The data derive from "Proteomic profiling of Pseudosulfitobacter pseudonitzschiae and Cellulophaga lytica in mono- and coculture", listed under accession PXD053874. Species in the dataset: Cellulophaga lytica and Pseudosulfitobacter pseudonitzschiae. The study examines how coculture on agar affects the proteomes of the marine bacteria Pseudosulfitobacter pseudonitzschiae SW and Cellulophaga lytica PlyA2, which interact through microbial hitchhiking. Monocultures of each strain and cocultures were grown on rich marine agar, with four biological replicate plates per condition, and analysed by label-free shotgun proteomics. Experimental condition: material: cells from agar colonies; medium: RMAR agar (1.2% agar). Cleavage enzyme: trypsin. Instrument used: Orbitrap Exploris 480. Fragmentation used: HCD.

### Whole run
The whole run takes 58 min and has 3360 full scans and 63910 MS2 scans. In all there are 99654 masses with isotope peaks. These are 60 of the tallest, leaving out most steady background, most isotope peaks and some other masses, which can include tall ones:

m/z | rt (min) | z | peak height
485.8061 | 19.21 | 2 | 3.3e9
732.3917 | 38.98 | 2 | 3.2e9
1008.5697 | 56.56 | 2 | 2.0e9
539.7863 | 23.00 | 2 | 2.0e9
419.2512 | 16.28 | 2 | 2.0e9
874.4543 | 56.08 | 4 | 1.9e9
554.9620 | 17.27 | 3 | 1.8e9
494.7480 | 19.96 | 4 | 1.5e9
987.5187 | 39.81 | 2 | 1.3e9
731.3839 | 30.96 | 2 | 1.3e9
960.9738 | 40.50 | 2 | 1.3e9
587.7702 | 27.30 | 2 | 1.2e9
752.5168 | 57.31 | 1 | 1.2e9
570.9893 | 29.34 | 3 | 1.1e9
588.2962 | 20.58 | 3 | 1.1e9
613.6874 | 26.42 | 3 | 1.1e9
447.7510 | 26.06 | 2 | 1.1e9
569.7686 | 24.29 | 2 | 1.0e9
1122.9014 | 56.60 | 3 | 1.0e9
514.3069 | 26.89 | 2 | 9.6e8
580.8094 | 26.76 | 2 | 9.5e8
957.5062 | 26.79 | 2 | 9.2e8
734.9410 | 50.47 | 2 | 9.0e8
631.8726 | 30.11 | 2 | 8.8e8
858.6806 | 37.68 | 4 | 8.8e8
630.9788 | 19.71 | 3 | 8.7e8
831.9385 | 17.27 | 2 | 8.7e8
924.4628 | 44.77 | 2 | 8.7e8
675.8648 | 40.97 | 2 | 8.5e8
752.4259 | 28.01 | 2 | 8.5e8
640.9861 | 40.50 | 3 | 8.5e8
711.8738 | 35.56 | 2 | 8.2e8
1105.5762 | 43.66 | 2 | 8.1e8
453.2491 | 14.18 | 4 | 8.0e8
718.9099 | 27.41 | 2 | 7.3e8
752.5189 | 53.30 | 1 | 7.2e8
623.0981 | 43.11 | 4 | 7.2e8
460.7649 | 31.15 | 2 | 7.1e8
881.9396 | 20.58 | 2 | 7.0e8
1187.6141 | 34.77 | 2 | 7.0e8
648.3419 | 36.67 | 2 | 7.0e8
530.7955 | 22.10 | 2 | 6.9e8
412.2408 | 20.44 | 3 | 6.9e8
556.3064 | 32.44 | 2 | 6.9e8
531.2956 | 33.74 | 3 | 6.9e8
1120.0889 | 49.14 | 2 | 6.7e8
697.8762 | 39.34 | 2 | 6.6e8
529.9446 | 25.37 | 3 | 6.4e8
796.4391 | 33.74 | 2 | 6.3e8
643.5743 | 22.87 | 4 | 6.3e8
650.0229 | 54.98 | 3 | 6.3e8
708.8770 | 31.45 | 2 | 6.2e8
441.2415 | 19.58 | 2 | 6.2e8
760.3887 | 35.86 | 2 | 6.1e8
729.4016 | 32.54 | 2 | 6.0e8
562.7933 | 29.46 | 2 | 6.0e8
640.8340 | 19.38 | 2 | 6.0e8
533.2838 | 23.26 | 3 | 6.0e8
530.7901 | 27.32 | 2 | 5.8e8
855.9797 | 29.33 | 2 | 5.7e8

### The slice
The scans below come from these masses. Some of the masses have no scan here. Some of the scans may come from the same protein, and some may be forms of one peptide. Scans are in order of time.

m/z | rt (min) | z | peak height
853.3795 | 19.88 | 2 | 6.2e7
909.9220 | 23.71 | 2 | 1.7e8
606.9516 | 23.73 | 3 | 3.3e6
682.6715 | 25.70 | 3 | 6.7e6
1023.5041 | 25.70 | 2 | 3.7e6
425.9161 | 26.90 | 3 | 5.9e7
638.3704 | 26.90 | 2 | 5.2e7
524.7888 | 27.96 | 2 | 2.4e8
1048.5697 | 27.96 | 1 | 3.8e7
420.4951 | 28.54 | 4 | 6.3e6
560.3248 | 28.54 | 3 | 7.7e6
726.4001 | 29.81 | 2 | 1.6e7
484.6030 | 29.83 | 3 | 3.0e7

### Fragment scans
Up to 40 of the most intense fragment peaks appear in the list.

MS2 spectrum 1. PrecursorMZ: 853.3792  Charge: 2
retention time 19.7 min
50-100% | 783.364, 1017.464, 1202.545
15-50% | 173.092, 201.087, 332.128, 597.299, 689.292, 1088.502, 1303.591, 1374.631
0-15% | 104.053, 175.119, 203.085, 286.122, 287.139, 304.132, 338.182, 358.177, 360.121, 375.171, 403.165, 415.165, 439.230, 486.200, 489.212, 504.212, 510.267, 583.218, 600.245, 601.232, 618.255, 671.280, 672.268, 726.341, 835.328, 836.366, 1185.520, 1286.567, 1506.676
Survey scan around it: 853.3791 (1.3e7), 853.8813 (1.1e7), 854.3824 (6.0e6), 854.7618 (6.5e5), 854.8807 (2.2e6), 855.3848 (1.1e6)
Identified fragments: 1017.46 is y9, 783.36 is y7, 1202.55 is y11, 1088.50 is y10, 1303.59 is y12, 201.09 is b2, 332.13 is b3, 597.30 is y5, 1374.63 is y13, 173.09 is a2, 689.29 is b7, 403.17 is b4, 104.05 is M immonium, 672.27 is b7-NH3, 726.34 is y6, 601.23 is b6-NH3, 504.21 is b5, 175.12 is y1, 486.20 is b5-H2O, 600.25 is b6-H2O, 510.27 is y4, 439.23 is y3, 304.13 is a3, 1286.57 is y12-NH3, 203.09 is int(MA), 835.33 is b8-NH3, 338.18 is y2, 375.17 is a4, 1185.52 is y11-NH3, 671.28 is b7-H2O, 618.26 is b6
Best hit: AEMATNAYAGESATYR
Probability: 99%
Protein: Butyryl-CoA dehydrogenase (Celly_2543, F0RIL6)

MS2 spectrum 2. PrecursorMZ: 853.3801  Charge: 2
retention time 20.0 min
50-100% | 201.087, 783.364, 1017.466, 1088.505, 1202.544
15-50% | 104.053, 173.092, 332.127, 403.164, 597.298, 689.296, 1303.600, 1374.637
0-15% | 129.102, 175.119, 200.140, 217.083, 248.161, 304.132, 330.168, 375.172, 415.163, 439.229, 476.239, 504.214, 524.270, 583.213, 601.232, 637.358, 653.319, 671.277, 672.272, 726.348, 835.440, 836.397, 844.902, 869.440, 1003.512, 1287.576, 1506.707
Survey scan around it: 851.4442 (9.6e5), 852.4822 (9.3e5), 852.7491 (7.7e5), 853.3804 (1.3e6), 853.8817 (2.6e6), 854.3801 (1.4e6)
The same precursor as scan 1 and at about the same time. Shared peaks include that scan's y5, y6, y7, y9, y10, y11, y12 and y13.
Identified fragments: 1017.47 is y9, 783.36 is y7, 1202.54 is y11, 1088.51 is y10, 201.09 is b2, 1303.60 is y12, 332.13 is b3, 597.30 is y5, 689.30 is b7, 1374.64 is y13, 104.05 is M immonium, 173.09 is a2, 403.16 is b4, 175.12 is y1, 836.40 is y8-H2O, 601.23 is b6-NH3, 375.17 is a4, 672.27 is b7-NH3, 439.23 is y3, 217.08 is int(ES), 504.21 is b5, 726.35 is y6, 304.13 is a3, 671.28 is b7-H2O
Best hit: AEMATNAYAGESATYR
Probability: 99%
Protein: Butyryl-CoA dehydrogenase (Celly_2543, F0RIL6)

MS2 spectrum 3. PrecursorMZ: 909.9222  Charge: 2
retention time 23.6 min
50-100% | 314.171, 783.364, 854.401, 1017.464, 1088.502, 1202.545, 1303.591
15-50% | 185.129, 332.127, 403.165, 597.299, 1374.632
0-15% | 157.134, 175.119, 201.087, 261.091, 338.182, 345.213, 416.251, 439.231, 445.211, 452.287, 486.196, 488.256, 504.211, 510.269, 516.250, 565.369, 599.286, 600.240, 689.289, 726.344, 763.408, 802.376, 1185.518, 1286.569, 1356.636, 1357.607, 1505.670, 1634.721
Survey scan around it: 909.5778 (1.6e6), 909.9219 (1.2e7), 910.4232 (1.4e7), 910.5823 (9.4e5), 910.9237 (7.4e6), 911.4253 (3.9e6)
Relative to scan 2, this peptide measures about 113.08 Da heavier. Recurring here: scan 2's y5, y6, y7, y9, y10, y11, y12 and y13. Moved by the same mass: that scan's b2 to 314.17 (b3 here), b3 to 445.21 (b4 here), b4 to 516.25 (b5 here), b7 to 802.38 (b8 here).
Identified fragments: 1017.46 is y9, 1303.59 is y12, 854.40 is y8, 783.36 is y7, 1202.55 is y11, 1088.50 is y10, 314.17 is b3, 1374.63 is y13, 185.13 is b2, 597.30 is y5, 403.17 is int(AEMA), 332.13 is int(AEM), 1505.67 is y14, 802.38 is b8, 445.21 is b4, 157.13 is a2, 439.23 is y3, 599.29 is b6-H2O, 1357.61 is y13-NH3, 201.09 is int(AE), 726.34 is y6, 516.25 is b5, 175.12 is y1, 338.18 is y2, 1286.57 is y12-NH3, 261.09 is int(EM), 510.27 is y4, 488.26 is a5, 1634.72 is y15, 1185.52 is y11-NH3
Best hit: IAEMATNAYAGESATYR
Probability: 99%
Protein: Butyryl-CoA dehydrogenase (Celly_2543, F0RIL6)

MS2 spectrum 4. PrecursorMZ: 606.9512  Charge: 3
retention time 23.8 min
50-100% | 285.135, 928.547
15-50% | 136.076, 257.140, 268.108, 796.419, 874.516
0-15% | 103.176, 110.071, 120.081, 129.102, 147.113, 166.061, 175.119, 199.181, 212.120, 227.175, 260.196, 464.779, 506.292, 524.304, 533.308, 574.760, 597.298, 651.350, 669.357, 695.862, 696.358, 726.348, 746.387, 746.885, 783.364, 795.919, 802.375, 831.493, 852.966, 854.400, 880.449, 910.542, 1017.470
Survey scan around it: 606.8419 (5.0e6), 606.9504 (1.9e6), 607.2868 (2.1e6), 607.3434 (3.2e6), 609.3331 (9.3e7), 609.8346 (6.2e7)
The same neutral mass as scan 3, at another charge and at about the same time. Shared peaks include that scan's b8, y1, y5, y6, y7, y8 and y9.
Identified fragments: 136.08 is Y immonium, 783.36 is y7, 854.40 is y8, 597.30 is y5, 802.38 is b8, 1017.47 is y9, 175.12 is y1, 726.35 is y6
Best hit: IAEMATNAYAGESATYR
Probability: 90%
Protein: Butyryl-CoA dehydrogenase (Celly_2543, F0RIL6)

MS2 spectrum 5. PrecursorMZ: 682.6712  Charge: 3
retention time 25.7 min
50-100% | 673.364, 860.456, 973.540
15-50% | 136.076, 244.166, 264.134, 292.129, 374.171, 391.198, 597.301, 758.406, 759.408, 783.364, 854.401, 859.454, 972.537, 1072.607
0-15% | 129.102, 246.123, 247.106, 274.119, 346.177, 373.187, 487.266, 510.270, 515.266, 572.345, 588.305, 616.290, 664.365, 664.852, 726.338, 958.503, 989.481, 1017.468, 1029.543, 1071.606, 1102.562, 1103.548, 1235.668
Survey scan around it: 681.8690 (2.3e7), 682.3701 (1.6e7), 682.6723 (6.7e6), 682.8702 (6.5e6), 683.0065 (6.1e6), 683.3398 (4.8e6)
Compared with scan 4, the neutral mass is about 227.16 Da heavier. Shared peaks include that scan's y5, y6, y7, y8 and y9. Moved by the same mass: that scan's b8 to 1029.54 (b10 here).
Identified fragments: 783.36 is y7, 854.40 is y8, 136.08 is Y immonium, 597.30 is y5, 1029.54 is b10, 1017.47 is y9, 726.34 is y6, 515.27 is b10^2, 958.50 is b9, 510.27 is y4
Best hit: VKIAEMATNAYAGESATYR
Probability: 90%
Protein: Butyryl-CoA dehydrogenase (Celly_2543, F0RIL6)
Another precursor seems to contribute: QYVLTGETNLPK (2+), giving 244.17 is y2, 292.13 is b2, 391.20 is b3, 572.35 is y5, 758.41 is y7, 859.45 is y8, 972.54 is y9, 1071.61 is y10

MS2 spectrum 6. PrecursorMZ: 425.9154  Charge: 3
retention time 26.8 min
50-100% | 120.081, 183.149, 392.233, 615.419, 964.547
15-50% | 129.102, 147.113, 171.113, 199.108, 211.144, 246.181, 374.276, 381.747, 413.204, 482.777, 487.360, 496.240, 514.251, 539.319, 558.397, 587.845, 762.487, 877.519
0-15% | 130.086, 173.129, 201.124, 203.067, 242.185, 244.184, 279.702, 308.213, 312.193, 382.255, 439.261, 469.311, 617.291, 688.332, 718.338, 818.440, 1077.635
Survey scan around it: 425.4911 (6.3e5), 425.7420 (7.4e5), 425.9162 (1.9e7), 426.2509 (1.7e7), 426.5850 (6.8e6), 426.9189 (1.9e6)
Identified fragments: 120.08 is F immonium, 392.23 is y11^3, 615.42 is y6, 964.55 is y9, 183.15 is int(PI-CO), 482.78 is y9^2, 129.10 is y1-H2O, 487.36 is y4, 413.20 is int(PISD), 514.25 is b5, 374.28 is y3, 558.40 is y5, 171.11 is a2, 381.75 is y7^2, 539.32 is y10^2, 762.49 is y7, 587.85 is y11^2, 199.11 is b2, 246.18 is y2, 877.52 is y8, 147.11 is y1, 211.14 is int(PI), 496.24 is b5-H2O, 308.21 is y6^2, 279.70 is y5^2, 130.09 is y1-NH3, 439.26 is y8^2, 244.18 is y4^2, 312.19 is b3, 617.29 is int(PISDFG), 242.19 is int(IK), 203.07 is int(SD), 173.13 is int(IS-CO), 718.34 is b7, 201.12 is int(IS), 1077.64 is y10
Best hit: TPISDFGAIKVK
Probability: 99%
Protein: Butyryl-CoA dehydrogenase (Celly_2543, F0RIL6)

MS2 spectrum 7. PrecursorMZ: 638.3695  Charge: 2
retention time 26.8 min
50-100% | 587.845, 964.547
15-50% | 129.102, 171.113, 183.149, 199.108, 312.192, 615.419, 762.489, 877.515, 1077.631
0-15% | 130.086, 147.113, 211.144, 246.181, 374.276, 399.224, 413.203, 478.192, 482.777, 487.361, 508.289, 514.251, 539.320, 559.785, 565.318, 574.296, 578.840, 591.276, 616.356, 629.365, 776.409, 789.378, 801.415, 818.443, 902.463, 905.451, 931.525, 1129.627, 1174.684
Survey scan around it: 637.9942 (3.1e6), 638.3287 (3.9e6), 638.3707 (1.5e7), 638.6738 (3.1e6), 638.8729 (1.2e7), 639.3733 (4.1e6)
The same neutral mass as scan 6, in a different charge state and at about the same time. The peaks in common include that scan's y6, y7, y8, y9, y9^2, y10, y10^2 and y11^2.
Identified fragments: 964.55 is y9, 587.85 is y11^2, 1077.63 is y10, 199.11 is b2, 129.10 is y1-H2O, 171.11 is a2, 762.49 is y7, 877.52 is y8, 183.15 is int(PI-CO), 312.19 is b3, 615.42 is y6, 629.37 is precursor-H2O^2, 374.28 is y3, 246.18 is y2, 147.11 is y1, 902.46 is b9, 211.14 is int(PI), 539.32 is y10^2, 789.38 is b8, 514.25 is b5, 399.22 is b4, 413.20 is int(PISD), 487.36 is y4, 578.84 is y11-H2O^2, 565.32 is b11^2, 1174.68 is y11, 1129.63 is b11, 130.09 is y1-NH3, 482.78 is y9^2
Best hit: TPISDFGAIKVK
Probability: 99%
Protein: Butyryl-CoA dehydrogenase (Celly_2543, F0RIL6)

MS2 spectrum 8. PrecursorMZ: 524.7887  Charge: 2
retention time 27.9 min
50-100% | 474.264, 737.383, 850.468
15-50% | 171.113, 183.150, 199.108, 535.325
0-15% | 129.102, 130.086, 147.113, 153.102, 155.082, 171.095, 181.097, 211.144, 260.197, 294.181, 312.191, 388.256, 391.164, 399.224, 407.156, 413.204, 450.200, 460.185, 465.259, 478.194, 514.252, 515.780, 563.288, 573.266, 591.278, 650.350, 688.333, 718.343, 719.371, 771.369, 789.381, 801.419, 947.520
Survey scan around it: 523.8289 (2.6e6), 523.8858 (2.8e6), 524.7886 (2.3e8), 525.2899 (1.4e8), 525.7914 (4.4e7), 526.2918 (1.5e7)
Relative to scan 6, the neutral mass is about 227.16 Da lighter. Shared peaks include that scan's b2, b3, b5, b7 and y1. Shifted by that mass: scan 6's y4 to 260.20 (y2 here), y6 to 388.26 (y4 here), y7 to 535.33 (y5 here), y8 to 650.35 (y6 here), y9 to 737.38 (y7 here).
Identified fragments: 737.38 is y7, 474.26 is y9^2, 850.47 is y8, 183.15 is int(PI-CO), 171.11 is a2, 535.33 is y5, 199.11 is b2, 947.52 is y9, 147.11 is y1, 650.35 is y6, 211.14 is int(PI), 312.19 is b3, 388.26 is y4, 129.10 is y1-H2O, 130.09 is y1-NH3, 260.20 is y2, 789.38 is b8, 413.20 is int(PISD), 465.26 is y9-H2O^2, 515.78 is precursor-H2O^2, 771.37 is b8-H2O, 719.37 is y7-H2O, 399.22 is b4, 181.10 is b2-H2O, 514.25 is b5, 294.18 is b3-H2O, 391.16 is int(DFGA), 407.16 is int(SDFG), 718.34 is b7
Best hit: TPISDFGAIK
Probability: 99%
Protein: Butyryl-CoA dehydrogenase (Celly_2543, F0RIL6)

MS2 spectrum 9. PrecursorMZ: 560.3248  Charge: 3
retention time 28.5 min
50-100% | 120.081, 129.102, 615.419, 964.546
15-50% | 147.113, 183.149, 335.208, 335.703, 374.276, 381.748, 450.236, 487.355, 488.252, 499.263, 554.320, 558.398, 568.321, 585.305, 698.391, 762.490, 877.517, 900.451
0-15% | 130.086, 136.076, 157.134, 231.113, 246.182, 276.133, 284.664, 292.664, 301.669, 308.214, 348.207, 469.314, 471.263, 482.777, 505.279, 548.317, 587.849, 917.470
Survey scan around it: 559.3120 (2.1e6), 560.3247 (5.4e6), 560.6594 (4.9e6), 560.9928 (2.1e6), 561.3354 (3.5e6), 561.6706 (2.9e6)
Compared with scan 7, the neutral mass is about 403.23 Da heavier. The peaks in common include scan 7's y3, y4, y6, y7, y8, y9, y9^2 and y11^2. Moved by the same mass: scan 7's b5 to 917.47 (b8 here).
Identified fragments: 615.42 is y6, 120.08 is F immonium, 129.10 is y1-H2O, 964.55 is y9, 554.32 is precursor-H2O^3, 762.49 is y7, 877.52 is y8, 488.25 is b4-NH3, 381.75 is y7^2, 900.45 is b8-NH3, 374.28 is y3, 147.11 is y1, 450.24 is b8-H2O^2, 558.40 is y5, 487.36 is y4, 698.39 is b6-NH3, 585.31 is b5-NH3, 917.47 is b8, 246.18 is y2, 292.66 is b5-H2O^2, 587.85 is y11^2, 130.09 is y1-NH3, 301.67 is b5^2, 482.78 is y9^2, 308.21 is y6^2, 505.28 is b4, 276.13 is b2
Best hit: QFKTPISDFGAIKVK
Probability: 99%
Protein: Butyryl-CoA dehydrogenase (Celly_2543, F0RIL6)

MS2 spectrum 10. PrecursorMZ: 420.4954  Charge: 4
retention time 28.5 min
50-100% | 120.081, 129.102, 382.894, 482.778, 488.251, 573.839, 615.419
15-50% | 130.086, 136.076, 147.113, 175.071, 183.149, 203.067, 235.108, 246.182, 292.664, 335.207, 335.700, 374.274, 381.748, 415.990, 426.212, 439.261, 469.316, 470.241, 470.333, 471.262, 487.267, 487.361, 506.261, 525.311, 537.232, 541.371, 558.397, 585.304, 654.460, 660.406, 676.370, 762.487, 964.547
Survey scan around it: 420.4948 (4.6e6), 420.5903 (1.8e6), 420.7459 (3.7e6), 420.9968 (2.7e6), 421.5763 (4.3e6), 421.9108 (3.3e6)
Same neutral mass as scan 9, in a different charge state and at about the same time. Shared peaks include that scan's y3, y4, y5, y6, y7, y7^2, y9 and y9^2.
Identified fragments: 120.08 is F immonium, 615.42 is y6, 129.10 is y1-H2O, 482.78 is y9^2, 488.25 is b4-NH3, 381.75 is y7^2, 762.49 is y7, 470.33 is y4-NH3, 487.36 is y4, 147.11 is y1, 374.27 is y3, 203.07 is int(SD), 558.40 is y5, 585.30 is b5-NH3, 541.37 is y5-NH3, 964.55 is y9, 439.26 is y8^2, 415.99 is precursor-H2O^4, 246.18 is y2, 175.07 is int(SD-CO), 292.66 is b5-H2O^2, 130.09 is y1-NH3, 487.27 is b4-H2O
Best hit: QFKTPISDFGAIKVK
Probability: 99%
Protein: Butyryl-CoA dehydrogenase (Celly_2543, F0RIL6)

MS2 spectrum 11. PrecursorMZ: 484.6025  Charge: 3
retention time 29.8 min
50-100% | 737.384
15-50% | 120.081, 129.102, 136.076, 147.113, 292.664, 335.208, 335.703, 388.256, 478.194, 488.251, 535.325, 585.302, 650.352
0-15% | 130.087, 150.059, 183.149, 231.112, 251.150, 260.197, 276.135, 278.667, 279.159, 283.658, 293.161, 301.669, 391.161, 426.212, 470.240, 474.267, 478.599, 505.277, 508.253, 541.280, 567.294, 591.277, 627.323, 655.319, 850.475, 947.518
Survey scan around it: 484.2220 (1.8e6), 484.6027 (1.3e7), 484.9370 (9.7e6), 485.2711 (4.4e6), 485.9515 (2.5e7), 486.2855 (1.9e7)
Relative to scan 10, the neutral mass is about 227.17 Da lighter. Recurring here: that scan's y1. Shifted by that mass: scan 10's y4 to 260.20 (y2 here), y6 to 388.26 (y4 here), y7 to 535.33 (y5 here), y9 to 737.38 (y7 here).
Identified fragments: 737.38 is y7, 535.33 is y5, 488.25 is b4-NH3, 120.08 is F immonium, 129.10 is y1-H2O, 650.35 is y6, 388.26 is y4, 585.30 is b5-NH3, 147.11 is y1, 292.66 is b5-H2O^2, 947.52 is y9, 478.60 is precursor-H2O^3, 260.20 is y2, 301.67 is b5^2, 276.14 is b2, 850.48 is y8, 130.09 is y1-NH3, 505.28 is b4, 391.16 is int(DFGA), 474.27 is y9^2
Best hit: QFKTPISDFGAIK
Probability: 99%
Protein: Butyryl-CoA dehydrogenase (Celly_2543, F0RIL6)

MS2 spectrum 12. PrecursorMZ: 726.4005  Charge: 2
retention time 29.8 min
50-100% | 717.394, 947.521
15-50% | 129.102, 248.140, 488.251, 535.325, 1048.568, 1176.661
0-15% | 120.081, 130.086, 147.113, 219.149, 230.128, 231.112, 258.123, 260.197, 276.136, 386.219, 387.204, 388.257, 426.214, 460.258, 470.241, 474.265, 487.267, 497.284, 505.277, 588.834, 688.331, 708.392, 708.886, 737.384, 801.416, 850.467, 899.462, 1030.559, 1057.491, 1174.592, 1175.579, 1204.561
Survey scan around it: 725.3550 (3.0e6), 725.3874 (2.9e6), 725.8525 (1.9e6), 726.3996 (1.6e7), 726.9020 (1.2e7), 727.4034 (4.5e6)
The same neutral mass as scan 11, in a different charge state and at about the same time. Recurring here: scan 11's y1, y2, y4, y5, y7, y8, y9 and y9^2.
Identified fragments: 947.52 is y9, 717.39 is precursor-H2O^2, 129.10 is y1-H2O, 1048.57 is y10, 488.25 is b4-NH3, 1176.66 is y11, 535.33 is y5, 248.14 is a2, 737.38 is y7, 258.12 is b2-H2O, 386.22 is b3-H2O, 120.08 is F immonium, 505.28 is b4, 147.11 is y1, 276.14 is b2, 1030.56 is y10-H2O, 387.20 is b3-NH3, 487.27 is b4-H2O, 260.20 is y2, 1174.59 is b11-H2O, 388.26 is y4, 474.27 is y9^2, 850.47 is y8, 588.83 is y11^2, 899.46 is b8-H2O, 1175.58 is b11-NH3, 130.09 is y1-NH3
Best hit: QFKTPISDFGAIK
Probability: 99%
Protein: Butyryl-CoA dehydrogenase (Celly_2543, F0RIL6)

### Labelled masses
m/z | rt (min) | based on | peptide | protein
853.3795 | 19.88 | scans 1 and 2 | AEMATNAYAGESATYR | Butyryl-CoA dehydrogenase (F0RIL6)
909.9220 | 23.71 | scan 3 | IAEMATNAYAGESATYR | Butyryl-CoA dehydrogenase (F0RIL6)
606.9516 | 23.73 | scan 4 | IAEMATNAYAGESATYR | Butyryl-CoA dehydrogenase (F0RIL6)
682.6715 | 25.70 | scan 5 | VKIAEMATNAYAGESATYR | Butyryl-CoA dehydrogenase (F0RIL6)
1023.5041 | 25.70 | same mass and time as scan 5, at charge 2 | VKIAEMATNAYAGESATYR | Butyryl-CoA dehydrogenase (F0RIL6)
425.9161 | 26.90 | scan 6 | TPISDFGAIKVK | Butyryl-CoA dehydrogenase (F0RIL6)
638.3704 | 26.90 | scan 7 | TPISDFGAIKVK | Butyryl-CoA dehydrogenase (F0RIL6)
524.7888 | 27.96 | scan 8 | TPISDFGAIK | Butyryl-CoA dehydrogenase (F0RIL6)
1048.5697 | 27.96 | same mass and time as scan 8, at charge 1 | TPISDFGAIK | Butyryl-CoA dehydrogenase (F0RIL6)
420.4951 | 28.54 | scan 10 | QFKTPISDFGAIKVK | Butyryl-CoA dehydrogenase (F0RIL6)
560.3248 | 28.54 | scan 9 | QFKTPISDFGAIKVK | Butyryl-CoA dehydrogenase (F0RIL6)
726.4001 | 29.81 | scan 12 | QFKTPISDFGAIK | Butyryl-CoA dehydrogenase (F0RIL6)
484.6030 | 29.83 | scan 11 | QFKTPISDFGAIK | Butyryl-CoA dehydrogenase (F0RIL6)

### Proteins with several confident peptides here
- Scans 1, 2, 3, 4, 5, 6, 7, 8, 9, 10, 11 and 12: 7 peptides of Butyryl-CoA dehydrogenase (Celly_2543, F0RIL6). These scans cover residues 298-329 of its 602 residues.